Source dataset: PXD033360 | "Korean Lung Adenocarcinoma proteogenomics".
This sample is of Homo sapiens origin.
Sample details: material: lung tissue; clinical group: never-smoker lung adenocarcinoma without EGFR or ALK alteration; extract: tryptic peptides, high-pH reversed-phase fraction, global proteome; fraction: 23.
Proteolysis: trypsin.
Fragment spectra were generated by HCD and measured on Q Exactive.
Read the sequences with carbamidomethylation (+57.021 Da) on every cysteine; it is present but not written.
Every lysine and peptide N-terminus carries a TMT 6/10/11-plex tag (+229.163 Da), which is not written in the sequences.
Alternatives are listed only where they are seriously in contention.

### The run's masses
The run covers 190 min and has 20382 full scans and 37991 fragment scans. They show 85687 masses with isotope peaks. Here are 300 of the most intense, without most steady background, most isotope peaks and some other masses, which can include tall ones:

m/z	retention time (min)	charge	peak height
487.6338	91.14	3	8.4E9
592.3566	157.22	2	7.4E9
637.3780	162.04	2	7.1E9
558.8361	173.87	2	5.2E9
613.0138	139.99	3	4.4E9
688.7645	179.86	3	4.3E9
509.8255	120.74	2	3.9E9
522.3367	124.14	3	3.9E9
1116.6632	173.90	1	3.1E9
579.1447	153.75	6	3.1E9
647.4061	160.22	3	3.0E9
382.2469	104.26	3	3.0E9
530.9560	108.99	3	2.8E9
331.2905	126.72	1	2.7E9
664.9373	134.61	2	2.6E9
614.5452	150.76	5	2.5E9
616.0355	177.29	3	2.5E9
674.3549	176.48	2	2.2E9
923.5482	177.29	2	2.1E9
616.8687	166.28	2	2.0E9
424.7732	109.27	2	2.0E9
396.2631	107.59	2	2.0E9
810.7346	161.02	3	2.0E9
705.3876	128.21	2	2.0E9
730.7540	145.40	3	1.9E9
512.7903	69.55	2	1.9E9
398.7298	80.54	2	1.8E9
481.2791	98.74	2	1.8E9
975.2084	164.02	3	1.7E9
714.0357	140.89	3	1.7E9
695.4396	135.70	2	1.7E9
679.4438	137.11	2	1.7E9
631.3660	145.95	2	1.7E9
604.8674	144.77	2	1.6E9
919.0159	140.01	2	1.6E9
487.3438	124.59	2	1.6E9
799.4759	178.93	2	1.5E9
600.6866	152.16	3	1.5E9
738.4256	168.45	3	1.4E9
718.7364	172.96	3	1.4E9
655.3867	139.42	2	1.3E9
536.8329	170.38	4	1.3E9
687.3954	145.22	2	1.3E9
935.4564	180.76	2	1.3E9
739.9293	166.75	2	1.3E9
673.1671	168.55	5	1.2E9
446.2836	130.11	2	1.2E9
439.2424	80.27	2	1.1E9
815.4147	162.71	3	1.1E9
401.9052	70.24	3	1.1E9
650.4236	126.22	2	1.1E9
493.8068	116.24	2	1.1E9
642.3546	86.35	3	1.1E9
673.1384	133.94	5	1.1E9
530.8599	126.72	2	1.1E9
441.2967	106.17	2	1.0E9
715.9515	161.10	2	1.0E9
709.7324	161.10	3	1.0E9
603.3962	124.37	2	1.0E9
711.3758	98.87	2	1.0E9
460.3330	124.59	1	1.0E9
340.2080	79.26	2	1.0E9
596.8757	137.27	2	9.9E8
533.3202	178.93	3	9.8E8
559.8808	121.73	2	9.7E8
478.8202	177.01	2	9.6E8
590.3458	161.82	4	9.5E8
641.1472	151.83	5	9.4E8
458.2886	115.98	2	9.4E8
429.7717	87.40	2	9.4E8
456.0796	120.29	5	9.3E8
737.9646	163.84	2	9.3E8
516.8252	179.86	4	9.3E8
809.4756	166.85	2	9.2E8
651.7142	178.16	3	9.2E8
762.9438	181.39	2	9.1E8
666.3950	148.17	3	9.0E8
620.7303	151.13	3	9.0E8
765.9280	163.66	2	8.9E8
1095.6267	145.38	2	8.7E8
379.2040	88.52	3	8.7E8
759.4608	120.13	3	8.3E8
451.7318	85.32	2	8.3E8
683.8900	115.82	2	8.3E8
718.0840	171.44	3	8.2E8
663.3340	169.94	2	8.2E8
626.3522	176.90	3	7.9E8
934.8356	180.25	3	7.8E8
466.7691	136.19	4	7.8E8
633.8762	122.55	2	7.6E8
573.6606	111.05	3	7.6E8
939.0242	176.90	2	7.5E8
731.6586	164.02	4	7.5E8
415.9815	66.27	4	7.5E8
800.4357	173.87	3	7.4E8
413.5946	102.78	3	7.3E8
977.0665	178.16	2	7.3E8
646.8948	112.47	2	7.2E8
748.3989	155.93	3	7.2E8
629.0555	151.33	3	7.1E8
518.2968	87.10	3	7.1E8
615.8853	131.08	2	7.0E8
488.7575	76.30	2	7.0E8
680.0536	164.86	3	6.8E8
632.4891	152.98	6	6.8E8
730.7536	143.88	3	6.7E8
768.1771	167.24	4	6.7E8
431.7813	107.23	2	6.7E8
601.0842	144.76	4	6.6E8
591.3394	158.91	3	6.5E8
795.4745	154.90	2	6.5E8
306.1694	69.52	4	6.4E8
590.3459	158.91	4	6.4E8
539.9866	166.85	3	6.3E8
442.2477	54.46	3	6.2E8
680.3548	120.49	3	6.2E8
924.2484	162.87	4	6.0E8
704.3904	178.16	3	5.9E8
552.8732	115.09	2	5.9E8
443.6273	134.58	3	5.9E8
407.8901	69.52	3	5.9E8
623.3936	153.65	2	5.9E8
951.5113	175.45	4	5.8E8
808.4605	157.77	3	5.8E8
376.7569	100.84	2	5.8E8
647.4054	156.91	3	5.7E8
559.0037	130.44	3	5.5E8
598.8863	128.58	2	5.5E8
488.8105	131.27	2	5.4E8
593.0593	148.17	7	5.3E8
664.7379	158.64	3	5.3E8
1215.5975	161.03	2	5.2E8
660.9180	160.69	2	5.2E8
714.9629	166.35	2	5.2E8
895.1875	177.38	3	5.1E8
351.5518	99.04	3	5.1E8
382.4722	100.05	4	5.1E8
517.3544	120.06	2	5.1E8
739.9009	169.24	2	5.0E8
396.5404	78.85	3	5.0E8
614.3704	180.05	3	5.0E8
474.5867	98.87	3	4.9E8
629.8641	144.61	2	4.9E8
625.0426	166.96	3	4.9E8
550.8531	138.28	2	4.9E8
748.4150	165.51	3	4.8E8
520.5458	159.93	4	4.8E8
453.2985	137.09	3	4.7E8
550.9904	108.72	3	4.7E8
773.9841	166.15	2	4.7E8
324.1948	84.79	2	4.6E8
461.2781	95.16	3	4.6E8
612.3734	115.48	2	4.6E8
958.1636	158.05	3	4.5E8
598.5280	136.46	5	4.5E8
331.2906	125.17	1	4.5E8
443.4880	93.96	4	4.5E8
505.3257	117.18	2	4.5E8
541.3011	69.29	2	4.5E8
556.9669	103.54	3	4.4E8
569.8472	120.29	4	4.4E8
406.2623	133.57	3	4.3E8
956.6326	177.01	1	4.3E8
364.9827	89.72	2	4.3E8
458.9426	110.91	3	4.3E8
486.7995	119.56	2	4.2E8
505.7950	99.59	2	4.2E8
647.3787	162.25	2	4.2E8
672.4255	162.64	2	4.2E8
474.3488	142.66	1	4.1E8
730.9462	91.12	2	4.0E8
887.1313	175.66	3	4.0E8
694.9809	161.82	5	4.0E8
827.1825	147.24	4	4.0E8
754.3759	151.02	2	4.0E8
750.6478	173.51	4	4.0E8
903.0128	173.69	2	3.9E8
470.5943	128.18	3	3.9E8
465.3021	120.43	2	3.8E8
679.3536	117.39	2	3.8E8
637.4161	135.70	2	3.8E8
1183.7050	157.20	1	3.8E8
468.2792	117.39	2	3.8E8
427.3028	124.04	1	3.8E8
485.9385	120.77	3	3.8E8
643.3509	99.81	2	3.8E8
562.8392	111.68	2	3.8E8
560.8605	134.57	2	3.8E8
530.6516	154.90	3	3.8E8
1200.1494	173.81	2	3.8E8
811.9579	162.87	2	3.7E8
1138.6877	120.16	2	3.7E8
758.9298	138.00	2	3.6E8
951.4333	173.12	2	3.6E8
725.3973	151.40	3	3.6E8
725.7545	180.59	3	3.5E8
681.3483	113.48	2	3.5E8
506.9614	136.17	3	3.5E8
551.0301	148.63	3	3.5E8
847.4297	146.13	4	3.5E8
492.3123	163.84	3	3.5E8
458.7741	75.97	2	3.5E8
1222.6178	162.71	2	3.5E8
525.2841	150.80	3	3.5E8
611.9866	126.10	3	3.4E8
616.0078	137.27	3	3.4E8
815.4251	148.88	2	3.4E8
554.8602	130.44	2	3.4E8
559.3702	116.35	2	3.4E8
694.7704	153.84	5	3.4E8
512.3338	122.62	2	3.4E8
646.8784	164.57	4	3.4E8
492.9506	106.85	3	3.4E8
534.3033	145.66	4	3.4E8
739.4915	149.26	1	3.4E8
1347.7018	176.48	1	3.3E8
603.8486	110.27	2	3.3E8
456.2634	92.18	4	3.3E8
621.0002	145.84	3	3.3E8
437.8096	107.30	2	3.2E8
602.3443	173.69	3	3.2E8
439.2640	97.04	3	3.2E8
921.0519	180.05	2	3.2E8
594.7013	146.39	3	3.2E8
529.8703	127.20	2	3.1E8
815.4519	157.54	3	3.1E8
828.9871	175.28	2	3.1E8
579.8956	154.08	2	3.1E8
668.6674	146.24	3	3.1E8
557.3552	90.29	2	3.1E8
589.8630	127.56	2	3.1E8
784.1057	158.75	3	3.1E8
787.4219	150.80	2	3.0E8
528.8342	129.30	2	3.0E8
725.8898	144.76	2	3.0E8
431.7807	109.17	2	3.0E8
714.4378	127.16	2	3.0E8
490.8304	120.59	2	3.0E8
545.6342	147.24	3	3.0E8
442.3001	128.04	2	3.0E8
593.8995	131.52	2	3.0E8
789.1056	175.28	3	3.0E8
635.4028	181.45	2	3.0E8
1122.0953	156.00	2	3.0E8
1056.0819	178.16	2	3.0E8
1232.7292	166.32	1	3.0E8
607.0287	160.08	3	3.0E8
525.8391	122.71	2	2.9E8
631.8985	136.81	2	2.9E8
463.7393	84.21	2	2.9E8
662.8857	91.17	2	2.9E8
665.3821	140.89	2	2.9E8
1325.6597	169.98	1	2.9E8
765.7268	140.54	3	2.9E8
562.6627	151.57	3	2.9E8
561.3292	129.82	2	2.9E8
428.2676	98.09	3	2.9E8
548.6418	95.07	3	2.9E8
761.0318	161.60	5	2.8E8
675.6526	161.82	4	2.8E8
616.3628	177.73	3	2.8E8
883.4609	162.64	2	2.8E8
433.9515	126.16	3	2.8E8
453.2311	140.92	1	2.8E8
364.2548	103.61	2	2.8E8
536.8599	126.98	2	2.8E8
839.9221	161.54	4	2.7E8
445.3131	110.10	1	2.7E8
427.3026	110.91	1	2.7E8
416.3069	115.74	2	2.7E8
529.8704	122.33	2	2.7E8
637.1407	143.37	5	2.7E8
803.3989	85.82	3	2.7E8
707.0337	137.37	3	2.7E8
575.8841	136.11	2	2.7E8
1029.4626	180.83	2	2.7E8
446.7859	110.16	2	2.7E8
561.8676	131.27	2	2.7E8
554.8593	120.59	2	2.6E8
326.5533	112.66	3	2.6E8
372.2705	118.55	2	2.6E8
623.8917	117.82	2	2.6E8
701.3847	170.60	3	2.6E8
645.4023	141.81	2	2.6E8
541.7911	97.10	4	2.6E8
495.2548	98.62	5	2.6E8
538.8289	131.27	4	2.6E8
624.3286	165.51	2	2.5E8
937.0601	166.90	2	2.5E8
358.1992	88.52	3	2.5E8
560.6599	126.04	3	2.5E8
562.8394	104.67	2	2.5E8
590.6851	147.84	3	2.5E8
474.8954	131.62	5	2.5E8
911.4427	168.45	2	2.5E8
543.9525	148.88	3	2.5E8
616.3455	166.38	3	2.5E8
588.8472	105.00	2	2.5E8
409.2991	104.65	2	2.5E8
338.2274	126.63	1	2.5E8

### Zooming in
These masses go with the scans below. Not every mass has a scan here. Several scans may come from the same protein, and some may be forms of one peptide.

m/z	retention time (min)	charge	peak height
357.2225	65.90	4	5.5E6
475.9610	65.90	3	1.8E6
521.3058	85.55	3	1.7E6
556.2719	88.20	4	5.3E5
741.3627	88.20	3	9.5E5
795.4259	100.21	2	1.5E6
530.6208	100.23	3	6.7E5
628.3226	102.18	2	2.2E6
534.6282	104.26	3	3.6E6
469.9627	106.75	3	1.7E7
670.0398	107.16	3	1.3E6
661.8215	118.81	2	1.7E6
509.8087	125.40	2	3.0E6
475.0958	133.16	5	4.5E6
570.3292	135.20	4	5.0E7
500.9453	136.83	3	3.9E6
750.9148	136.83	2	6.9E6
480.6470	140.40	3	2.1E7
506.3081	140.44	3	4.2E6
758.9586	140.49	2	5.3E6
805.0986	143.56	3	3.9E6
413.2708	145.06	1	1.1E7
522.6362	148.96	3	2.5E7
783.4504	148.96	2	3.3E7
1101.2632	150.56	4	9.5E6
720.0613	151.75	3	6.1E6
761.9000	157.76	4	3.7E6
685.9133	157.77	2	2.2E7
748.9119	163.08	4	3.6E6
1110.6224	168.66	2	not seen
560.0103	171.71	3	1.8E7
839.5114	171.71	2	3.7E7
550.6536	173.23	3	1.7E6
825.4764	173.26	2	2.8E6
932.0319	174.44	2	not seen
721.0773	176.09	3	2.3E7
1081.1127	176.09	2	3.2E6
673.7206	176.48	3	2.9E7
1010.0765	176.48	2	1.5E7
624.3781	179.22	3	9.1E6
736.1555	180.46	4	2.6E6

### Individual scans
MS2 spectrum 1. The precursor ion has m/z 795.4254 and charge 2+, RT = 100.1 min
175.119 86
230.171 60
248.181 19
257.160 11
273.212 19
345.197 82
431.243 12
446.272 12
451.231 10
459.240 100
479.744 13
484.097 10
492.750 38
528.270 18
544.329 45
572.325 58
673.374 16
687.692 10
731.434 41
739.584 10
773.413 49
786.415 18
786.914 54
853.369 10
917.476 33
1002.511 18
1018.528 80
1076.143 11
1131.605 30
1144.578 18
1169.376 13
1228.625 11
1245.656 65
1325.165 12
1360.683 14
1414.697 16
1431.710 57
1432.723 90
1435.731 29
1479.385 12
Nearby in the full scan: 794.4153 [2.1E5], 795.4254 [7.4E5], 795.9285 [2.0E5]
Leading candidate: DNITNNTAAATVR
Match probability: 99%
Matched peaks: 175.119: y1 | 446.272: y4 | 917.476: y9 | 1018.528: y10 | 1131.605: y11 | 1245.656: y12 | 345.197: b1 | 459.240: b2 | 572.325: b3 | 673.374: b4 | 1002.511: b7 | 1144.578: b9 | 257.160: y2-NH3 | 1228.625: y12-NH3 | 431.243: a2 | 544.329: a3 | 786.415: parent-H2O²⁺ | 786.914: parent-NH3²⁺ | 230.171: cleaved tag

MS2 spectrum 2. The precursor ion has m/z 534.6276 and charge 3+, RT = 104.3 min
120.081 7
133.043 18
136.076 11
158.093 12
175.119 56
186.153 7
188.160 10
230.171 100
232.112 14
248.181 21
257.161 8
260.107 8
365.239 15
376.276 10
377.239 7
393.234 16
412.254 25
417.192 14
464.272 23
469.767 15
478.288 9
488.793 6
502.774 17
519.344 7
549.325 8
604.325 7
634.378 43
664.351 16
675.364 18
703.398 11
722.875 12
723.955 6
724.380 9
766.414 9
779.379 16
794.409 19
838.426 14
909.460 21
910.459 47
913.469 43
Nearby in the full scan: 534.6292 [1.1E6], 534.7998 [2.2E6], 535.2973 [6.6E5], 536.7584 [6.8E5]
Leading candidate: FTADDQYKR
Match probability: 99%
Matched peaks: 175.119: y1 | 412.254: y4²⁺ | 469.767: y5²⁺ | 377.239: b1 | 478.288: b2 | 549.325: b3 | 664.351: b4 | 779.379: b5 | 158.093: y1-NH3 | 120.081: F immonium | 136.076: Y immonium | 230.171: cleaved tag

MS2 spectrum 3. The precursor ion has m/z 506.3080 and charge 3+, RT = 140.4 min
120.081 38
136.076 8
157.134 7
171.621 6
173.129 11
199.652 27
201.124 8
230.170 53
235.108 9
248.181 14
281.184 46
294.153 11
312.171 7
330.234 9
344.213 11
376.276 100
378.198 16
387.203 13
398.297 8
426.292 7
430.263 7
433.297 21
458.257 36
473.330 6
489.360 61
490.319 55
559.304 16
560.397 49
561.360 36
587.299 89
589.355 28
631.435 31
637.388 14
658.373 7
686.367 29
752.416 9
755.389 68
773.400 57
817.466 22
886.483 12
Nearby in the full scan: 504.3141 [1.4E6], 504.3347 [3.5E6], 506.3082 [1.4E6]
Leading candidate: NNEVSLAALK
Match probability: 99%
Matched peaks: 376.276: y1 | 489.360: y2 | 560.397: y3 | 631.435: y4 | 344.213: b1 | 458.257: b2 | 587.299: b3 | 686.367: b4 | 773.400: b5 | 886.483: b6 | 755.389: b5-H2O | 430.263: a2 | 559.304: a3 | 658.373: a4 | 173.129: int. SL-CO | 201.124: int. SL | 230.170: cleaved tag

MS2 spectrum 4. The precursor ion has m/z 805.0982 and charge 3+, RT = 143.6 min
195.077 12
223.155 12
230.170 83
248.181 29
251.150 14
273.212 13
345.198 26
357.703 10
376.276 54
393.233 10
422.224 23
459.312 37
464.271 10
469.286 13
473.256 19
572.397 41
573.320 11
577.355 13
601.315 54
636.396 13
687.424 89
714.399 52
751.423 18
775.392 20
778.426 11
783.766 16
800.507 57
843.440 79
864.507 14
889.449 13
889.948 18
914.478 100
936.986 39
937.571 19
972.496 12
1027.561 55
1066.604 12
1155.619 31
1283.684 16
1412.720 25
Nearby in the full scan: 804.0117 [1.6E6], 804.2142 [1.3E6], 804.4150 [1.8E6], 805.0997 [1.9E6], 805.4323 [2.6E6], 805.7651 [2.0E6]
Leading candidate: DQQLEALQQEHLDLM(+15.99)K
Match probability: 99%
Matched peaks: 376.276: y1 | 636.396: y3 | 751.423: y4 | 864.507: y5 | 345.198: b1 | 473.256: b2 | 601.315: b3 | 714.399: b4 | 843.440: b5 | 914.478: b6 | 1027.561: b7 | 1155.619: b8 | 1283.684: b9 | 1412.720: b10 | 775.392: b11²⁺ | 889.449: b13²⁺ | 459.312: y2-CH4SO | 572.397: y3-CH4SO | 687.424: y4-CH4SO | 800.507: y5-CH4SO | 937.571: y6-CH4SO | 1066.604: y7-CH4SO | 936.986: b14-H2O²⁺ | 573.320: a3 | 783.766: parent-CH4SO³⁺ | 223.155: int. HL-CO | 251.150: int. HL | 230.170: cleaved tag | 889.948: b13²⁺ M+1

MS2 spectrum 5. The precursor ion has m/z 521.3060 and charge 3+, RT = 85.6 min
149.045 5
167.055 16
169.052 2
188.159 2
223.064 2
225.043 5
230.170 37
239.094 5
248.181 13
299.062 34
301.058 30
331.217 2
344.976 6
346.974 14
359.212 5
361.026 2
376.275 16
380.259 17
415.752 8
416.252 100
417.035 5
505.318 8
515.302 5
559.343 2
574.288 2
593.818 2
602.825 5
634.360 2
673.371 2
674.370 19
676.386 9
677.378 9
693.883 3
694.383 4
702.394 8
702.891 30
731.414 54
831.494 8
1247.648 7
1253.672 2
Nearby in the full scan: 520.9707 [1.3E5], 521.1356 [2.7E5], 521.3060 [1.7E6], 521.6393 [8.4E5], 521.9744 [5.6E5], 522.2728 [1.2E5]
Leading candidate: EKDPEEK
Match probability: 99%
Matched peaks: 376.275: y1 | 505.318: y2 | 634.360: y3 | 731.414: y4 | 359.212: b1 | 831.494: b3 | 416.252: b3²⁺ | 593.818: b6²⁺ | 331.217: a1 | 515.302: parent-H2O³⁺ | 230.170: cleaved tag

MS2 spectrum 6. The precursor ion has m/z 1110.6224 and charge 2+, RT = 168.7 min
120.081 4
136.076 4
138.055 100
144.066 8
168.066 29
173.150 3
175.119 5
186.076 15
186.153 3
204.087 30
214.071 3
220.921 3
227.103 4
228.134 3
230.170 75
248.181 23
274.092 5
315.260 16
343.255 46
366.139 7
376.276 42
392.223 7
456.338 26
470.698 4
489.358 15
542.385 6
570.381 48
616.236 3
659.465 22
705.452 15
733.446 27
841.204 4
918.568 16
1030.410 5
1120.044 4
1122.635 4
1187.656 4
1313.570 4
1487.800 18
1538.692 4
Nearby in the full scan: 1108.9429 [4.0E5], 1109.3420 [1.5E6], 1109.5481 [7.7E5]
Leading candidate: LLNYPEEVDCVGLIK
Match probability: 95%
Matched peaks: 376.276: y1 | 489.358: y2 | 659.465: y4 | 918.568: y6 | 1487.800: y11 | 343.255: b1 | 456.338: b2 | 570.381: b3 | 733.446: b4 | 1187.656: b8 | 315.260: a1 | 542.385: a3 | 705.452: a4 | 227.103: int. PE | 228.134: int. LN | 136.076: Y immonium | 230.170: cleaved tag

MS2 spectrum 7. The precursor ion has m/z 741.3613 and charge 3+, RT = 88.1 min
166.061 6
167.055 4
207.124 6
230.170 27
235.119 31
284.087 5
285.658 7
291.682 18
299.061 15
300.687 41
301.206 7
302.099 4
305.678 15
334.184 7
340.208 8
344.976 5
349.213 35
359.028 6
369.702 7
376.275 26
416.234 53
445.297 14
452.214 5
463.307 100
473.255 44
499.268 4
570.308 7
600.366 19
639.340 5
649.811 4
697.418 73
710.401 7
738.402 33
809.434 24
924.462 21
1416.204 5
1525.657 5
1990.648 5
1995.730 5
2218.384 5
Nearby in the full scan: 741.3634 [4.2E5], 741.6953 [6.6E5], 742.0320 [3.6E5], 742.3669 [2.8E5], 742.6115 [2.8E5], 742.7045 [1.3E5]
Leading candidate: ADGPPAADGEDGQDPHSK
Match probability: 99%
Matched peaks: 376.275: y1 | 463.307: y2 | 600.366: y3 | 300.687: y3²⁺ | 697.418: y4 | 349.213: y4²⁺ | 499.268: y7²⁺ | 649.811: y10²⁺ | 301.206: b1 | 416.234: b2 | 473.255: b3 | 570.308: b4 | 738.402: b6 | 809.434: b7 | 924.462: b8 | 1525.657: b14 | 445.297: y2-H2O | 291.682: y3-H2O²⁺ | 340.208: y4-H2O²⁺ | 710.401: a6 | 207.124: int. PH-CO | 235.119: int. PH | 284.087: int. DGE-H2O | 302.099: int. DGE | 452.214: int. PPAAD | 230.170: cleaved tag

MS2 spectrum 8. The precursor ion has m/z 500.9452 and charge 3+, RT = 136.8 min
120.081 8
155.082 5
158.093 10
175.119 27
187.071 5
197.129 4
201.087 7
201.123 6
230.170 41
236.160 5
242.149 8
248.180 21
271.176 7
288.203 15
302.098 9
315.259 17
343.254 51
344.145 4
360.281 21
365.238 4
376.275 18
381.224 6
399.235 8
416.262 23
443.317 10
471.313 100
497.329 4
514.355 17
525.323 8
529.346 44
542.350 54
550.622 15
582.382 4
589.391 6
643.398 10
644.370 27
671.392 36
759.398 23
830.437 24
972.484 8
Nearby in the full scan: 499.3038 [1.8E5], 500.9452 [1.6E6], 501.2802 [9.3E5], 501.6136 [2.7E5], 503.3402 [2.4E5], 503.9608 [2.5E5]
Leading candidate: LQAEADDLQIR
Match probability: 99%
Matched peaks: 175.119: y1 | 288.203: y2 | 416.262: y3 | 529.346: y4 | 644.370: y5 | 759.398: y6 | 830.437: y7 | 343.254: b1 | 471.313: b2 | 542.350: b3 | 671.392: b4 | 972.484: b7 | 158.093: y1-NH3 | 271.176: y2-NH3 | 399.235: y3-NH3 | 525.323: b3-NH3 | 315.259: a1 | 443.317: a2 | 514.355: a3 | 643.398: a4 | 187.071: int. AD | 201.087: int. AE | 242.149: int. LQ | 302.098: int. ADD | 344.145: int. DDL | 230.170: cleaved tag

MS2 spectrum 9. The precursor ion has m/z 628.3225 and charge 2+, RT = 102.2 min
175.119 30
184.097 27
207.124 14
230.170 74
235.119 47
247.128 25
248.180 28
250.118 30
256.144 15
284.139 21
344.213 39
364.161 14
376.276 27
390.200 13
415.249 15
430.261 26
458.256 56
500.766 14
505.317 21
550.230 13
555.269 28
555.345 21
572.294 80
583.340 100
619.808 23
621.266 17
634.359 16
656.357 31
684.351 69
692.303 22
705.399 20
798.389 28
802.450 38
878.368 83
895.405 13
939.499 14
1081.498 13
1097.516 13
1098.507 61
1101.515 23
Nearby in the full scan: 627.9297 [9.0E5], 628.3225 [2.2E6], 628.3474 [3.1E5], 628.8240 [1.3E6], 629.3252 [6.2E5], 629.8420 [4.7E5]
Leading candidate: NNPEPWNR
Match probability: 95%
Matched peaks: 175.119: y1 | 572.294: y4 | 798.389: y6 | 344.213: b1 | 458.256: b2 | 684.351: b4 | 555.269: y4-NH3 | 895.405: y7-NH3 | 430.261: a2 | 656.357: a4 | 619.808: parent-NH3²⁺ | 230.170: cleaved tag

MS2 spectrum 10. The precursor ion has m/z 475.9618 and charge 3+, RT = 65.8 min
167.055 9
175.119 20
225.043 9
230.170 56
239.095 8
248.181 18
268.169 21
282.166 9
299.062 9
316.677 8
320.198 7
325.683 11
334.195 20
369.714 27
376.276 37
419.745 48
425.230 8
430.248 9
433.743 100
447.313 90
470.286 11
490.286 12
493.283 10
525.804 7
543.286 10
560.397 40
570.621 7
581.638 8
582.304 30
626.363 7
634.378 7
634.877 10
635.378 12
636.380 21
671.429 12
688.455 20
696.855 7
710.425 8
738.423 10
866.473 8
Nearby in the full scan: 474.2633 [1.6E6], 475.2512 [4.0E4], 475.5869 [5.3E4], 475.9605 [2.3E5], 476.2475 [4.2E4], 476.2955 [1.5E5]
Leading candidate: RGHSAQIAK
Match probability: 98%
Matched peaks: 376.276: y1 | 447.313: y2 | 560.397: y3 | 688.455: y4 | 334.195: b4²⁺ | 738.423: b5 | 369.714: b5²⁺ | 866.473: b6 | 433.743: b6²⁺ | 490.286: b7²⁺ | 525.804: b8²⁺ | 671.429: y4-NH3 | 282.166: b3-NH3²⁺ | 325.683: b4-NH3²⁺ | 425.230: b6-NH3²⁺ | 710.425: a5 | 470.286: parent-NH3³⁺ | 230.170: cleaved tag

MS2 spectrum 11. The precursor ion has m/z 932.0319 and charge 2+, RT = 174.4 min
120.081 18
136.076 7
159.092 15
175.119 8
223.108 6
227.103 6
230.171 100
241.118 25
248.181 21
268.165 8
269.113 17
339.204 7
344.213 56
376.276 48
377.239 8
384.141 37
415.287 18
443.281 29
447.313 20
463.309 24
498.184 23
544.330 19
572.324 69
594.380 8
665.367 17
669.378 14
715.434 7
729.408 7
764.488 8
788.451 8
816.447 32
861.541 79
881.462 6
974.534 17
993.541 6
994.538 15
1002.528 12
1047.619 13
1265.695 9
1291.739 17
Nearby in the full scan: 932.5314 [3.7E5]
Leading candidate: NVEPFWPGLFAK
Match probability: 99%
Matched peaks: 376.276: y1 | 447.313: y2 | 594.380: y3 | 764.488: y5 | 861.541: y6 | 1047.619: y7 | 1291.739: y9 | 344.213: b1 | 443.281: b2 | 572.324: b3 | 669.378: b4 | 816.447: b5 | 1002.528: b6 | 415.287: a2 | 544.330: a3 | 788.451: a5 | 974.534: a6 | 227.103: int. EP | 268.165: int. PGL | 120.081: F immonium | 159.092: W immonium | 230.171: cleaved tag

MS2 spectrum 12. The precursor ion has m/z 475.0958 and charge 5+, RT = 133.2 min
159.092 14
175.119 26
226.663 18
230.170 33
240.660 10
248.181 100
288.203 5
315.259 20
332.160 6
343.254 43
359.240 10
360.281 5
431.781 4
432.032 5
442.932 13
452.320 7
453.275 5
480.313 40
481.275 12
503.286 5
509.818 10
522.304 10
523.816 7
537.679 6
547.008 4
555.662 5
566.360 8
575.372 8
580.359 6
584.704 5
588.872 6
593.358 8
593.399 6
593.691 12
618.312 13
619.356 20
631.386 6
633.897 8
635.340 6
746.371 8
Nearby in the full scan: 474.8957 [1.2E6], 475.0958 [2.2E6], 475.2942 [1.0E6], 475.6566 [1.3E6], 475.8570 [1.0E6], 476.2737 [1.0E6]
Leading candidate: unknown

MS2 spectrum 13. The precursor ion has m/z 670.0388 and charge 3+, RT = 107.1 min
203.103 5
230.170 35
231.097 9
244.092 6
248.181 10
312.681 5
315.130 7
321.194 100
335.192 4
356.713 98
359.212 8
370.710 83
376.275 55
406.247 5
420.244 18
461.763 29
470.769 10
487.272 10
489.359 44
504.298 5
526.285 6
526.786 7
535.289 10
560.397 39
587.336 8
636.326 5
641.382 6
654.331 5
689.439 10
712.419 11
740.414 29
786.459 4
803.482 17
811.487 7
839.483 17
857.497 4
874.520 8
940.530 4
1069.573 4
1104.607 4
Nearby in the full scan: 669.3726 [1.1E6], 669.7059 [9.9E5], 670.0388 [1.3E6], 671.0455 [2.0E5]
Leading candidate: EQM(+15.99)VAVTEANEALK at M+1
Match probability: 90%
Matched peaks: 376.275: y1 | 489.359: y2 | 560.397: y3 | 689.439: y4 | 803.482: y5 | 874.520: y6 | 1104.607: y8 | 359.212: b1 | 487.272: b2 | 786.459: y5-NH3 | 857.497: y6-NH3 | 740.414: b5-CH4SO | 839.483: b6-CH4SO | 940.530: b7-CH4SO | 1069.573: b8-CH4SO | 315.130: int. EAN | 230.170: cleaved tag

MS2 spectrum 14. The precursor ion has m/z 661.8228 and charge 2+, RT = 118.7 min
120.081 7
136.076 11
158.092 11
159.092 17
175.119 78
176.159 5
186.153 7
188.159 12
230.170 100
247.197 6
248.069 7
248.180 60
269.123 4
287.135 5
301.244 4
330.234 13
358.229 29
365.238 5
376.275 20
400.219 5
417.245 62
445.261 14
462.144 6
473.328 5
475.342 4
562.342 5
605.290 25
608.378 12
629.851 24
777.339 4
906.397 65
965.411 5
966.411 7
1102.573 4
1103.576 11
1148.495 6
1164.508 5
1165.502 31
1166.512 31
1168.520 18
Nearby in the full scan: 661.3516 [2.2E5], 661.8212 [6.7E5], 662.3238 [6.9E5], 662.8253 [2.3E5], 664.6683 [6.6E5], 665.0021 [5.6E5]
Leading candidate: QSCWDLER
Match probability: 70%
Matched peaks: 175.119: y1 | 417.245: y3 | 965.411: y7 | 358.229: b1 | 445.261: b2 | 605.290: b3 | 906.397: b5 | 158.092: y1-NH3 | 287.135: y2-NH3 | 400.219: y3-NH3 | 330.234: a1 | 248.069: int. SC | 462.144: int. CWD | 159.092: W immonium | 230.170: cleaved tag

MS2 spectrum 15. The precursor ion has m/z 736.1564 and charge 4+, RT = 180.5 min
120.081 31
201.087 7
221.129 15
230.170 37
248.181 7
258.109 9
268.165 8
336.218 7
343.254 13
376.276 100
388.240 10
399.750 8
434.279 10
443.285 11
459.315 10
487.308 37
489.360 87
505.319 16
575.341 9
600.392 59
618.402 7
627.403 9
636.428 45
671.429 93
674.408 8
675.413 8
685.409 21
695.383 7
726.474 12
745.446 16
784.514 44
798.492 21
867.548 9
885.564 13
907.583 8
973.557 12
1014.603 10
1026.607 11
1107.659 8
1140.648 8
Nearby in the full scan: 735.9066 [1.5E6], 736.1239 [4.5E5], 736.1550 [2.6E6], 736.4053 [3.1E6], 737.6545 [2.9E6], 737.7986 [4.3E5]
Leading candidate: GTVLALTENNFDDTIAEGITFIK at M+1
Match probability: 98%
Matched peaks: 376.276: y1 | 489.360: y2 | 636.428: y3 | 907.583: y6 | 1107.659: y8 | 388.240: b2 | 487.308: b3 | 600.392: b4 | 671.429: b5 | 784.514: b6 | 885.564: b7 | 1014.603: b8 | 867.548: b7-H2O | 459.315: a3 | 201.087: int. AE | 258.109: int. AEG | 120.081: F immonium | 230.170: cleaved tag

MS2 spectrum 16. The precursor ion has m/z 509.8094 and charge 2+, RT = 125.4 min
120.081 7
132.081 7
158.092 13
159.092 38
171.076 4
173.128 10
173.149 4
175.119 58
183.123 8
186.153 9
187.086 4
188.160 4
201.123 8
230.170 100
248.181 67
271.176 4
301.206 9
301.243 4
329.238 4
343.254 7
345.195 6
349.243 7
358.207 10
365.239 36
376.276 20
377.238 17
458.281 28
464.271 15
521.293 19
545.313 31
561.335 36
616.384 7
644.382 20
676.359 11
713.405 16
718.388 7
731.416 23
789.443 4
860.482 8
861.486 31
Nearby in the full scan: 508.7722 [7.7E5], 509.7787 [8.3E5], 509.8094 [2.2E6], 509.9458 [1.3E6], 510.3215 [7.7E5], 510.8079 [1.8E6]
Leading candidate: LDSVSLR
Match probability: 99%
Matched peaks: 175.119: y1 | 561.335: y5 | 676.359: y6 | 343.254: b1 | 458.281: b2 | 545.313: b3 | 644.382: b4 | 731.416: b5 | 158.092: y1-NH3 | 271.176: y2-NH3 | 358.207: y3-NH3 | 713.405: b5-H2O | 616.384: a4 | 230.170: cleaved tag

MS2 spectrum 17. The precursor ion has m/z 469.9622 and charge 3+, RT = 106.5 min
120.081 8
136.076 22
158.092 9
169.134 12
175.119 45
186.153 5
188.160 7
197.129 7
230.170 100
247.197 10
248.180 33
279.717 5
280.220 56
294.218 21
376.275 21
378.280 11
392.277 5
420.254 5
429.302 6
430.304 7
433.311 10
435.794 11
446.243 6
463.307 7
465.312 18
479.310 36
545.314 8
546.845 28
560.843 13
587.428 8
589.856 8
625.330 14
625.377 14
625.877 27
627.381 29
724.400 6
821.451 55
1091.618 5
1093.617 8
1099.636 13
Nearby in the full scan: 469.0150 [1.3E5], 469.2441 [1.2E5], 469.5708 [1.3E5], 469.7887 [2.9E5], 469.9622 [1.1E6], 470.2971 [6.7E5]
Leading candidate: KPVSSYLR
Match probability: 99%
Matched peaks: 175.119: y1 | 625.330: y5 | 724.400: y6 | 821.451: y7 | 587.428: b1 | 294.218: b1²⁺ | 392.277: b3²⁺ | 435.794: b4²⁺ | 479.310: b5²⁺ | 560.843: b6²⁺ | 158.092: y1-NH3 | 136.076: Y immonium | 230.170: cleaved tag

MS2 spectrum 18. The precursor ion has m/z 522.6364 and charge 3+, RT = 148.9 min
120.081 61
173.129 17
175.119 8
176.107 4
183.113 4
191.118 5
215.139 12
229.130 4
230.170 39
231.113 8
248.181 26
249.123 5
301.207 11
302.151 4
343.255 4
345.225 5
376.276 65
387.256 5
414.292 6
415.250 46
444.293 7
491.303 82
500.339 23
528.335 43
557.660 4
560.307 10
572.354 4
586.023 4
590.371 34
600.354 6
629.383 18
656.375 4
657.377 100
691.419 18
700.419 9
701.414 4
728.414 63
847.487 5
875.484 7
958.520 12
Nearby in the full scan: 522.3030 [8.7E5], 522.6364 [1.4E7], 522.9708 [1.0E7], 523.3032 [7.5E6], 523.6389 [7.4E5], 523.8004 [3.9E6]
Leading candidate: ANLEAFTVDK
Match probability: 99%
Matched peaks: 376.276: y1 | 491.303: y2 | 590.371: y3 | 691.419: y4 | 301.207: b1 | 415.250: b2 | 528.335: b3 | 657.377: b4 | 728.414: b5 | 875.484: b6 | 958.520: b7-H2O | 387.256: a2 | 500.339: a3 | 629.383: a4 | 700.419: a5 | 847.487: a6 | 231.113: int. FT-H2O | 249.123: int. FT | 120.081: F immonium | 230.170: cleaved tag

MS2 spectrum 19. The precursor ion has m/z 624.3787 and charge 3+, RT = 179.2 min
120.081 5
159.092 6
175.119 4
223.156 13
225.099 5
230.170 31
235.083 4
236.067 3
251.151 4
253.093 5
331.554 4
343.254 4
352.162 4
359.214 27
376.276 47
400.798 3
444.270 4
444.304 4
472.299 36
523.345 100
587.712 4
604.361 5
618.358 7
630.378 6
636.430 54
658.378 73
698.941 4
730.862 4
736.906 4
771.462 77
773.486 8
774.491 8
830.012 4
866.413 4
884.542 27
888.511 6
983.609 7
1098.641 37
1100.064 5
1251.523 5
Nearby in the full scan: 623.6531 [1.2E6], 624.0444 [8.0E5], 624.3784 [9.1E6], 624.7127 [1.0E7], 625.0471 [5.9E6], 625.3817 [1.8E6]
Leading candidate: EIWLLVDHLFK
Match probability: 99%
Matched peaks: 376.276: y1 | 523.345: y2 | 636.430: y3 | 773.486: y4 | 888.511: y5 | 359.214: b1 | 472.299: b2 | 658.378: b3 | 771.462: b4 | 884.542: b5 | 983.609: b6 | 1098.641: b7 | 618.358: b8²⁺ | 444.304: a2 | 630.378: a3 | 223.156: int. HL-CO | 225.099: int. DH-CO | 251.151: int. HL | 253.093: int. DH | 352.162: int. VDH | 120.081: F immonium | 159.092: W immonium | 230.170: cleaved tag

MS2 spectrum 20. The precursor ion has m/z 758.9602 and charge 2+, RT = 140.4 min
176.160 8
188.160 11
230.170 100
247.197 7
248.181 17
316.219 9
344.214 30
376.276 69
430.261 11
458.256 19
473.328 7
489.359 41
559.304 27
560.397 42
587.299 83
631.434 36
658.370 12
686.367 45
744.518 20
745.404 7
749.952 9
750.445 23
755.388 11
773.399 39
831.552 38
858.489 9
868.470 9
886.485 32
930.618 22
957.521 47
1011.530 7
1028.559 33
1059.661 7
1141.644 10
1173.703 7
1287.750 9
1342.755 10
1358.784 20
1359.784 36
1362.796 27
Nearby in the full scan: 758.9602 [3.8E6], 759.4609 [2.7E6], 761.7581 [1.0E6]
The same neutral mass as scan 3, in a different charge state and at about the same time. Recurring here: scan 3's b3, b4, b5, b6, y1, y2, y3 and y4.
Leading candidate: NNEVSLAALK
Match probability: 99%
Matched peaks: 376.276: y1 | 489.359: y2 | 560.397: y3 | 631.434: y4 | 744.518: y5 | 831.552: y6 | 930.618: y7 | 1059.661: y8 | 1173.703: y9 | 344.214: b1 | 458.256: b2 | 587.299: b3 | 686.367: b4 | 773.399: b5 | 886.485: b6 | 957.521: b7 | 1028.559: b8 | 1141.644: b9 | 755.388: b5-H2O | 868.470: b6-H2O | 1011.530: b8-NH3 | 316.219: a1 | 430.261: a2 | 559.304: a3 | 658.370: a4 | 745.404: a5 | 858.489: a6 | 749.952: parent-H2O²⁺ | 750.445: parent-NH3²⁺ | 230.170: cleaved tag

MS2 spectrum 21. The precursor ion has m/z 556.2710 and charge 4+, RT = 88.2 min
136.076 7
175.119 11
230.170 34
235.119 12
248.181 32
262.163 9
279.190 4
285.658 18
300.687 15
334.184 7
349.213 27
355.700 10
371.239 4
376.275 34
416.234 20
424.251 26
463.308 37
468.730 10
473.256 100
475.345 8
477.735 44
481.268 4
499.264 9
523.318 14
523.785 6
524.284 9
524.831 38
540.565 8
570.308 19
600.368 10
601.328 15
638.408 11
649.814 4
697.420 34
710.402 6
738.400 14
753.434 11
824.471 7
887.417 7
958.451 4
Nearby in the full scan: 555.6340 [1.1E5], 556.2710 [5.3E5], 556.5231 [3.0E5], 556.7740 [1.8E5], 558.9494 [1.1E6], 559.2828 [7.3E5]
Same neutral mass as scan 7, in a different charge state and at about the same time. Recurring here: that scan's y1, y2, y3, y3²⁺, y4, y4²⁺, y7²⁺ and y10²⁺.
Leading candidate: ADGPPAADGEDGQDPHSK
Match probability: 99%
Matched peaks: 376.275: y1 | 463.308: y2 | 600.368: y3 | 300.687: y3²⁺ | 697.420: y4 | 349.213: y4²⁺ | 499.264: y7²⁺ | 649.814: y10²⁺ | 416.234: b2 | 473.256: b3 | 570.308: b4 | 738.400: b6 | 710.402: a6 | 235.119: int. PH | 230.170: cleaved tag

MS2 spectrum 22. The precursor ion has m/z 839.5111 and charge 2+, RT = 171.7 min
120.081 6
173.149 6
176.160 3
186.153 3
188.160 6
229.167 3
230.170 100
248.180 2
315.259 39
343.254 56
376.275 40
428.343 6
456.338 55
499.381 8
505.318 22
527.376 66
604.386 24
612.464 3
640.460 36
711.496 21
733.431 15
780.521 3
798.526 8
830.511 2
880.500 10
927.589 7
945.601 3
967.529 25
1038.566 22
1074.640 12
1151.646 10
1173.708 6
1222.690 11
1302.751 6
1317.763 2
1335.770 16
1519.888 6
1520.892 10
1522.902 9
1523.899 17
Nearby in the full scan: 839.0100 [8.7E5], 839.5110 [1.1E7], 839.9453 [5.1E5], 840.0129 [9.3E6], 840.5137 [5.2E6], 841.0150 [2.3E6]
Leading candidate: ILALASFEVEK
Match probability: 99%
Matched peaks: 376.275: y1 | 505.318: y2 | 604.386: y3 | 733.431: y4 | 880.500: y5 | 967.529: y6 | 1038.566: y7 | 1151.646: y8 | 1222.690: y9 | 1335.770: y10 | 343.254: b1 | 456.338: b2 | 527.376: b3 | 640.460: b4 | 711.496: b5 | 798.526: b6 | 945.601: b7 | 1074.640: b8 | 1173.708: b9 | 1302.751: b10 | 1317.763: y10-H2O | 780.521: b6-H2O | 927.589: b7-H2O | 315.259: a1 | 428.343: a2 | 499.381: a3 | 612.464: a4 | 830.511: parent-H2O²⁺ | 120.081: F immonium | 230.170: cleaved tag

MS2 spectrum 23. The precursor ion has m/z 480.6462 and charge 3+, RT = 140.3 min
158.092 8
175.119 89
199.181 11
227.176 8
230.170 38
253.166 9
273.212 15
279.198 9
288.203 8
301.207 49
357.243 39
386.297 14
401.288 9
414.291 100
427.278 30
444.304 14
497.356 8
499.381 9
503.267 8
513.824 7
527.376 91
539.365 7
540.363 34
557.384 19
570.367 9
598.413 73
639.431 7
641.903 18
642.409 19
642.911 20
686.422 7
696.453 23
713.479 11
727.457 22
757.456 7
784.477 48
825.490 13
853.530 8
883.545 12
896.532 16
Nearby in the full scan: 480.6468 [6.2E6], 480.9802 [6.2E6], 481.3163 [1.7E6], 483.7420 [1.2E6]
Leading candidate: ALLAEGVILRR
Match probability: 99%
Matched peaks: 175.119: y1 | 444.304: y3 | 557.384: y4 | 279.198: y4²⁺ | 713.479: y6 | 357.243: y6²⁺ | 513.824: y9²⁺ | 570.367: y10²⁺ | 301.207: b1 | 414.291: b2 | 527.376: b3 | 598.413: b4 | 727.457: b5 | 784.477: b6 | 883.545: b7 | 158.092: y1-NH3 | 427.278: y3-NH3 | 540.363: y4-NH3 | 639.431: y5-NH3 | 696.453: y6-NH3 | 825.490: y7-NH3 | 896.532: y8-NH3 | 273.212: a1 | 386.297: a2 | 499.381: a3 | 199.181: int. LL-CO | 227.176: int. LL | 230.170: cleaved tag

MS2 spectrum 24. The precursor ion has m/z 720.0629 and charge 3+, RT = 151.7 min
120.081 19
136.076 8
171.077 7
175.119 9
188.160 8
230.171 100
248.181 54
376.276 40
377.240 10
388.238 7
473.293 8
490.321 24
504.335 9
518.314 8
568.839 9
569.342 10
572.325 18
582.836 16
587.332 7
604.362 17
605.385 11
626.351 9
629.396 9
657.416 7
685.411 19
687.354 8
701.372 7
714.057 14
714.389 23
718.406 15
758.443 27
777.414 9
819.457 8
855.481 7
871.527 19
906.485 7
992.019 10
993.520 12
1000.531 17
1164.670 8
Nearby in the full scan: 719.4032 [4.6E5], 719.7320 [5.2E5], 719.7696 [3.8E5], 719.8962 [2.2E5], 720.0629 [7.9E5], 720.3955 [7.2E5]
Leading candidate: FIRELFESSTNNNK at M+1
Match probability: 99%
Matched peaks: 376.276: y1 | 604.362: y3 | 718.406: y4 | 819.457: y5 | 906.485: y6 | 993.520: y7 | 377.240: b1 | 490.321: b2 | 388.238: b4²⁺ | 518.314: b6²⁺ | 1164.670: b7 | 582.836: b7²⁺ | 626.351: b8²⁺ | 777.414: b11²⁺ | 473.293: y2-NH3 | 587.332: y3-NH3 | 629.396: b3-NH3 | 758.443: b4-NH3 | 871.527: b5-NH3 | 714.057: parent-NH3³⁺ | 120.081: F immonium | 230.171: cleaved tag | 714.389: parent-NH3³⁺ M+1

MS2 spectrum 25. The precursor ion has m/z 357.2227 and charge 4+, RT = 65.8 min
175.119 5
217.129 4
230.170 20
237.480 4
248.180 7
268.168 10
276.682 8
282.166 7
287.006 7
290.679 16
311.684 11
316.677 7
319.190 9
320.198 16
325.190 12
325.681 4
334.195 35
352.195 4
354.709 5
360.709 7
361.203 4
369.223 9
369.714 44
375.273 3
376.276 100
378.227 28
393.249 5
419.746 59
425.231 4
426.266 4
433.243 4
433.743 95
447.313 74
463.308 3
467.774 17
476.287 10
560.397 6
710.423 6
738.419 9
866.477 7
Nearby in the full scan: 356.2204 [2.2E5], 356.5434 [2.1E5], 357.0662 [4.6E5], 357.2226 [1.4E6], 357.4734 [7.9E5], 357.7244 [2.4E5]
The same neutral mass as scan 10, in a different charge state and at about the same time. Recurring here: scan 10's b4²⁺, b5, b5²⁺, b6, b6²⁺, y1, y2 and y3.
Leading candidate: RGHSAQIAK
Match probability: 99%
Matched peaks: 376.276: y1 | 447.313: y2 | 560.397: y3 | 290.679: b3²⁺ | 334.195: b4²⁺ | 738.419: b5 | 369.714: b5²⁺ | 866.477: b6 | 433.743: b6²⁺ | 426.266: b2-NH3 | 282.166: b3-NH3²⁺ | 325.190: b4-H2O²⁺ | 325.681: b4-NH3²⁺ | 360.709: b5-H2O²⁺ | 361.203: b5-NH3²⁺ | 425.231: b6-NH3²⁺ | 710.423: a5 | 230.170: cleaved tag

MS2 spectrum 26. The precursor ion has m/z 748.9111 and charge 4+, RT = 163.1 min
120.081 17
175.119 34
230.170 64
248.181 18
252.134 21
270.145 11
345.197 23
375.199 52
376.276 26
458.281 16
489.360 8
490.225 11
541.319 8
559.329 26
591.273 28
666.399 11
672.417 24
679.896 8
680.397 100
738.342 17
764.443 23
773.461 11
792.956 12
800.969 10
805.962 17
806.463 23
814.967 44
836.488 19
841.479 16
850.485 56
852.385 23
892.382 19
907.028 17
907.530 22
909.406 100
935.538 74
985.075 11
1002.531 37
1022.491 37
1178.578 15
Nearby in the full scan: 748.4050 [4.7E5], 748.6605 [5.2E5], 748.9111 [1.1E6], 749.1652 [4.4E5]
Leading candidate: DITLTNDKPATAIGVIGNFTDAER at M+2
Match probability: 99%
Matched peaks: 175.119: y1 | 375.199: y3 | 490.225: y4 | 591.273: y5 | 738.342: y6 | 852.385: y7 | 909.406: y8 | 1022.491: y9 | 1178.578: y11 | 345.197: b1 | 458.281: b2 | 559.329: b3 | 672.417: b4 | 773.461: b5 | 1002.531: b7 | 680.397: b8²⁺ | 764.443: b10²⁺ | 814.967: b11²⁺ | 850.485: b12²⁺ | 907.028: b13²⁺ | 935.538: b14²⁺ | 985.075: b15²⁺ | 892.382: y8-NH3 | 541.319: b3-H2O | 805.962: b11-H2O²⁺ | 841.479: b12-H2O²⁺ | 252.134: int. PAT-H2O | 270.145: int. PAT | 120.081: F immonium | 230.170: cleaved tag | 806.463: b11-H2O²⁺ M+1 | 907.530: b13²⁺ M+1

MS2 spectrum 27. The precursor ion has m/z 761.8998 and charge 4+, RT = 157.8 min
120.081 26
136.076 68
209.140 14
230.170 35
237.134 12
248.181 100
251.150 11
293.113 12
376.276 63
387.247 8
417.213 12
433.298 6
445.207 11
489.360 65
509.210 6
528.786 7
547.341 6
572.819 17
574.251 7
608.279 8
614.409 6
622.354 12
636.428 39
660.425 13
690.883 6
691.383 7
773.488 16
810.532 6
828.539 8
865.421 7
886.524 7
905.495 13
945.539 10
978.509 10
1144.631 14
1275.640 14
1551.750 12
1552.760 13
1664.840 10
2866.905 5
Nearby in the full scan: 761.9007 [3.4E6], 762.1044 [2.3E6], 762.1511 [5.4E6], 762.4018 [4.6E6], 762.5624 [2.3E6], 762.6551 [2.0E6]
Leading candidate: QGLYELSASN(-17.03)FELHVAQGDHFIK
Match probability: 25%
Could also be: Q(-17.03)GLYELSASNFELHVAQGDHFIK, 15%
Matched peaks for the leading candidate: 376.276: y1 | 489.360: y2 | 636.428: y3 | 773.488: y4 | 387.247: y4²⁺ | 945.539: y6 | 1144.631: y8 | 572.819: y8²⁺ | 622.354: y9²⁺ | 690.883: y10²⁺ | 1275.640: b10 | 1551.750: b12 | 1664.840: b13 | 528.786: y7-NH3²⁺ | 209.140: int. HV-CO | 237.134: int. HV | 251.150: int. LH | 293.113: int. YE | 120.081: F immonium | 136.076: Y immonium | 230.170: cleaved tag | 691.383: y10²⁺ M+1 | 1552.760: b12 M+1

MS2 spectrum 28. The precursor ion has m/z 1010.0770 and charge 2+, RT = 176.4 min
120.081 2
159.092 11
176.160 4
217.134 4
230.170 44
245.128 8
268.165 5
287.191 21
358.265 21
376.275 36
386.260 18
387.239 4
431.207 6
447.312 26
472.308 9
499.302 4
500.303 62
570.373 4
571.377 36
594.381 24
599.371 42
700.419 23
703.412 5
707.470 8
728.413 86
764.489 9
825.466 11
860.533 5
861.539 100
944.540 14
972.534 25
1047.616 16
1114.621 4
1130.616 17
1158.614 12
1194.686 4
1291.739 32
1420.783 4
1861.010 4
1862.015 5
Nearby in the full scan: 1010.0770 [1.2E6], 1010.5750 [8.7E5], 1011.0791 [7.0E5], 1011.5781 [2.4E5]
Relative to scan 11, this peptide measures about 156.09 Da heavier. Recurring here: scan 11's y1, y2, y3, y5, y6, y7 and y9. Shifted by that mass: scan 11's b1 to 500.303 (b3 here), b2 to 599.371 (b4 here), b3 to 728.413 (b5 here), b4 to 825.466 (b6 here), b5 to 972.534 (b7 here).
Leading candidate: GVNVEPFWPGLFAK
Match probability: 99%
Matched peaks: 376.275: y1 | 447.312: y2 | 594.381: y3 | 707.470: y4 | 764.489: y5 | 861.539: y6 | 1047.616: y7 | 1194.686: y8 | 1291.739: y9 | 1420.783: y10 | 287.191: b1 | 386.260: b2 | 500.303: b3 | 599.371: b4 | 728.413: b5 | 825.466: b6 | 972.534: b7 | 1158.614: b8 | 358.265: a2 | 472.308: a3 | 571.377: a4 | 700.419: a5 | 944.540: a7 | 1130.616: a8 | 217.134: int. PF-CO | 245.128: int. PF | 268.165: int. PGL | 431.207: int. PFW | 120.081: F immonium | 159.092: W immonium | 230.170: cleaved tag

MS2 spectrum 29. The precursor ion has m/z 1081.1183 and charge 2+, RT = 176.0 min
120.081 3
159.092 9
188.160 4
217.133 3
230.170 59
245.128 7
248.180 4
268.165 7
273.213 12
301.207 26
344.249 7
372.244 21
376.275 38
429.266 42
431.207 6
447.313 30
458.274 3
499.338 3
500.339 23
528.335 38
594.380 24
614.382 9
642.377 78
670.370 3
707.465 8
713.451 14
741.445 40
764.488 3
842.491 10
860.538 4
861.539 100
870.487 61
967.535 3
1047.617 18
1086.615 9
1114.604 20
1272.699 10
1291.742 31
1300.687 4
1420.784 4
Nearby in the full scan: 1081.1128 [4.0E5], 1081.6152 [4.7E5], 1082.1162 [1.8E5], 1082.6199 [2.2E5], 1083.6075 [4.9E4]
Against scan 28, the neutral mass is about 142.08 Da heavier. Shared peaks include that scan's y2, y3, y4, y5, y6, y7, y9 and y10. Shifted by that mass: scan 28's b1 to 429.266 (b3 here), b2 to 528.335 (b4 here), b3 to 642.377 (b5 here), b4 to 741.445 (b6 here), b5 to 870.487 (b7 here).
Leading candidate: AAGVNVEPFWPGLFAK
Match probability: 99%
Matched peaks: 376.275: y1 | 447.313: y2 | 594.380: y3 | 707.465: y4 | 764.488: y5 | 861.539: y6 | 1047.617: y7 | 1291.742: y9 | 1420.784: y10 | 301.207: b1 | 372.244: b2 | 429.266: b3 | 528.335: b4 | 642.377: b5 | 741.445: b6 | 870.487: b7 | 967.535: b8 | 1114.604: b9 | 1300.687: b10 | 273.213: a1 | 344.249: a2 | 500.339: a4 | 614.382: a5 | 713.451: a6 | 842.491: a7 | 1086.615: a9 | 1272.699: a10 | 217.133: int. PF-CO | 245.128: int. PF | 268.165: int. PGL | 431.207: int. PFW | 120.081: F immonium | 159.092: W immonium | 230.170: cleaved tag

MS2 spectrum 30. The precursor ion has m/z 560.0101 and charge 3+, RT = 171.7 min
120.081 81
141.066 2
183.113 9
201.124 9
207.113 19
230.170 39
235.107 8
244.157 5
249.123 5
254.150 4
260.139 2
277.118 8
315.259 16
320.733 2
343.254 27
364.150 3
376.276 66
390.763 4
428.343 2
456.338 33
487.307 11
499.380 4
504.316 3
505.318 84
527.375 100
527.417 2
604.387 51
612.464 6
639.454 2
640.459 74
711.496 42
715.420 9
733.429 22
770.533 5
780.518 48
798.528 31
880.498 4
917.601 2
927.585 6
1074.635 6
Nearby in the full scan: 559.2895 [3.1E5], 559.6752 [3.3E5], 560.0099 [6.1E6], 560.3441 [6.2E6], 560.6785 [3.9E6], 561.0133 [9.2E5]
The same neutral mass as scan 22, at another charge and at about the same time. The peaks in common include scan 22's b5, b6, b8, y1, y2, y3, y4 and y5.
Leading candidate: ILALASFEVEK
Match probability: 99%
Matched peaks: 376.276: y1 | 505.318: y2 | 604.387: y3 | 733.429: y4 | 880.498: y5 | 343.254: b1 | 456.338: b2 | 527.375: b3 | 640.459: b4 | 711.496: b5 | 798.528: b6 | 1074.635: b8 | 487.307: y2-H2O | 244.157: y2-H2O²⁺ | 715.420: y4-H2O | 780.518: b6-H2O | 927.585: b7-H2O | 315.259: a1 | 428.343: a2 | 499.380: a3 | 612.464: a4 | 770.533: a6 | 207.113: int. SF-CO | 235.107: int. SF | 249.123: int. FE-CO | 277.118: int. FE | 364.150: int. SFE | 120.081: F immonium | 230.170: cleaved tag

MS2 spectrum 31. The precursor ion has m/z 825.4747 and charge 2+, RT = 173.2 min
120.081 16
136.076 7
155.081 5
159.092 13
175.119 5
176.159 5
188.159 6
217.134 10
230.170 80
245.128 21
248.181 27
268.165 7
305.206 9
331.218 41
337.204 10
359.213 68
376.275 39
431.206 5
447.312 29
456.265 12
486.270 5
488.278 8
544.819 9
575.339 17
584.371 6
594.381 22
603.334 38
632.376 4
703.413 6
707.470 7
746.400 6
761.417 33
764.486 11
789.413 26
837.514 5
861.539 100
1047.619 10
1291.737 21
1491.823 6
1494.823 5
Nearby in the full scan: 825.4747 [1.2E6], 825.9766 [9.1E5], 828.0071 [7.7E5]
Compared with scan 11, this peptide measures about 213.11 Da lighter. Shared peaks include that scan's y1, y2, y3, y5, y6, y7 and y9. Moved by the same mass: that scan's b3 to 359.213 (b1 here), b4 to 456.265 (b2 here), b5 to 603.334 (b3 here), b6 to 789.413 (b4 here).
Leading candidate: EPFWPGLFAK
Match probability: 99%
Matched peaks: 376.275: y1 | 447.312: y2 | 594.381: y3 | 707.470: y4 | 764.486: y5 | 861.539: y6 | 1047.619: y7 | 1291.737: y9 | 359.213: b1 | 456.265: b2 | 603.334: b3 | 789.413: b4 | 331.218: a1 | 575.339: a3 | 761.417: a4 | 155.081: int. PG | 217.134: int. PF-CO | 245.128: int. PF | 268.165: int. PGL | 431.206: int. PFW | 486.270: int. PGLFA | 120.081: F immonium | 159.092: W immonium | 230.170: cleaved tag

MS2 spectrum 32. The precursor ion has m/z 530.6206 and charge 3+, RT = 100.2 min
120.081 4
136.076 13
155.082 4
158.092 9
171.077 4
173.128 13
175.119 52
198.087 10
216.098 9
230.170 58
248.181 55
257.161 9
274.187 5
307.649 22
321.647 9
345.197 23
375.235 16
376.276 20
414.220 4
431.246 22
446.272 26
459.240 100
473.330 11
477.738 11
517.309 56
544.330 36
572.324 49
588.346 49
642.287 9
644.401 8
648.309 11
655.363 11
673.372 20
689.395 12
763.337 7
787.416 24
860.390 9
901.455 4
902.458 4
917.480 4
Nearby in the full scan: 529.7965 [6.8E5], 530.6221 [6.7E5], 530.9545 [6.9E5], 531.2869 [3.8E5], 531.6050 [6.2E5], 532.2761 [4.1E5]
The same neutral mass as scan 1, in a different charge state and at about the same time. Recurring here: scan 1's b1, b2, b3, b4, y1, y4 and y9.
Leading candidate: DNITNNTAAATVR
Match probability: 99%
Matched peaks: 175.119: y1 | 274.187: y2 | 375.235: y3 | 446.272: y4 | 517.309: y5 | 588.346: y6 | 689.395: y7 | 917.480: y9 | 345.197: b1 | 459.240: b2 | 572.324: b3 | 673.372: b4 | 787.416: b5 | 901.455: b6 | 158.092: y1-NH3 | 257.161: y2-NH3 | 655.363: b4-H2O | 431.246: a2 | 544.330: a3 | 198.087: int. TN-H2O | 216.098: int. TN | 230.170: cleaved tag | 902.458: b6 M+1

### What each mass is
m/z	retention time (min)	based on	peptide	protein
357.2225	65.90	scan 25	RGHSAQIAK	KIF5B (or a close relative)
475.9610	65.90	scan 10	RGHSAQIAK	KIF5B (or a close relative)
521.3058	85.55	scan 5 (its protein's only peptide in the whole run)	EKDPEEK	HDAC1 (rests on one peptide)
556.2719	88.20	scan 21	ADGPPAADGEDGQDPHSK	TXNDC5
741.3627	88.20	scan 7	ADGPPAADGEDGQDPHSK	TXNDC5
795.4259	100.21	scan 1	DNITNNTAAATVR	MON2
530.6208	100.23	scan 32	DNITNNTAAATVR	MON2
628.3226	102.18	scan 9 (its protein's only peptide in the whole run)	NNPEPWNR	NDUFA4L2 (rests on one peptide)
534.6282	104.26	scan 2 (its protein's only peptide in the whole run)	FTADDQYKR	NBAS (rests on one peptide)
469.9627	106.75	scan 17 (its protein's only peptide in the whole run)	KPVSSYLR	TFAM (rests on one peptide)
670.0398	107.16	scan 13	EQM(+15.99)VAVTEANEALK at M+1	GOLGA3
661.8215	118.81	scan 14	QSCWDLER (uncertain)	GOLGA3, if the peptide is right
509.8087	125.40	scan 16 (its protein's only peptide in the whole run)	LDSVSLR	COLEC12 (rests on one peptide)
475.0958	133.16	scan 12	unknown	-
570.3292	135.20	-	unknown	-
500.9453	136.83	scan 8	LQAEADDLQIR	GOLGA3
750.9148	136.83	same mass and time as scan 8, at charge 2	LQAEADDLQIR	GOLGA3
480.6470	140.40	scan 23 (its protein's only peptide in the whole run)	ALLAEGVILRR	MRPS23 (rests on one peptide)
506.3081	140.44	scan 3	NNEVSLAALK	MON2
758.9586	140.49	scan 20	NNEVSLAALK	MON2
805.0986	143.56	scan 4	DQQLEALQQEHLDLM(+15.99)K	GOLGA3
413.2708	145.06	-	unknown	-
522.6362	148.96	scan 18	ANLEAFTVDK	KIF5B
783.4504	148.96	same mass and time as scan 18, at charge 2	ANLEAFTVDK	KIF5B
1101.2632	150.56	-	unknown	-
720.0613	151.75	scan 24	FIRELFESSTNNNK at M+1	MYO6
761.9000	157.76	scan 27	QGLYELSASN(-17.03)FELHVAQGDHFIK (only a guess)	TXNDC5, if the peptide is right
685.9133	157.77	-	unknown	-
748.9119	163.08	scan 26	DITLTNDKPATAIGVIGNFTDAER at M+2	KIF5B
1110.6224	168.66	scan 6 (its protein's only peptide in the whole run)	LLNYPEEVDCVGLIK	CEP44 (rests on one peptide)
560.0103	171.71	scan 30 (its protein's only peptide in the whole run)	ILALASFEVEK	LZIC (rests on one peptide)
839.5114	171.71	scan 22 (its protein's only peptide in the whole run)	ILALASFEVEK	LZIC (rests on one peptide)
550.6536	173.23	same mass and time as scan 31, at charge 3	EPFWPGLFAK	RPLP1
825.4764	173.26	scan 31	EPFWPGLFAK	RPLP1
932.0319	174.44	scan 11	NVEPFWPGLFAK	RPLP1
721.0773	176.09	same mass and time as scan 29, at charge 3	AAGVNVEPFWPGLFAK	RPLP1
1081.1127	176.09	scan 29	AAGVNVEPFWPGLFAK	RPLP1
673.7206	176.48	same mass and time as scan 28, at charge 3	GVNVEPFWPGLFAK	RPLP1
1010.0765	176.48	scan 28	GVNVEPFWPGLFAK	RPLP1
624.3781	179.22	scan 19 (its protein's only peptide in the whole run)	EIWLLVDHLFK	OCRL (rests on one peptide)
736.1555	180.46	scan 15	GTVLALTENNFDDTIAEGITFIK at M+1	TXNDC5

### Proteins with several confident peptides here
- Scans 1, 3, 20 and 32: 2 peptides of Protein MON2 homolog (MON2, Q7Z3U7). These scans cover residues 158-170 and 1158-1167 of its 1717 residues.
- Scans 4, 8 and 13: 3 peptides of Golgin subfamily A member 3 (GOLGA3, Q08378). These scans cover residues 709-724, 944-957 and 1233-1243 of its 1498 residues. Scan 14 may belong here too.
- Scans 7, 15 and 21: 2 peptides of Thioredoxin domain-containing protein 5 (TXNDC5, Q8NBS9). These scans cover residues 46-63 and 322-344 of its 432 residues. Scan 27 may belong here too.
- Scans 10, 18, 25 and 26: 3 peptides of Kinesin-1 heavy chain (KIF5B, P33176). These scans cover residues 385-418 and 914-922 of its 963 residues. 1 of the peptides could also come from a close relative.
- Scans 11, 28, 29 and 31: 4 peptides of Large ribosomal subunit protein P1 (RPLP1, P05386). These scans cover residues 34-49 of its 114 residues.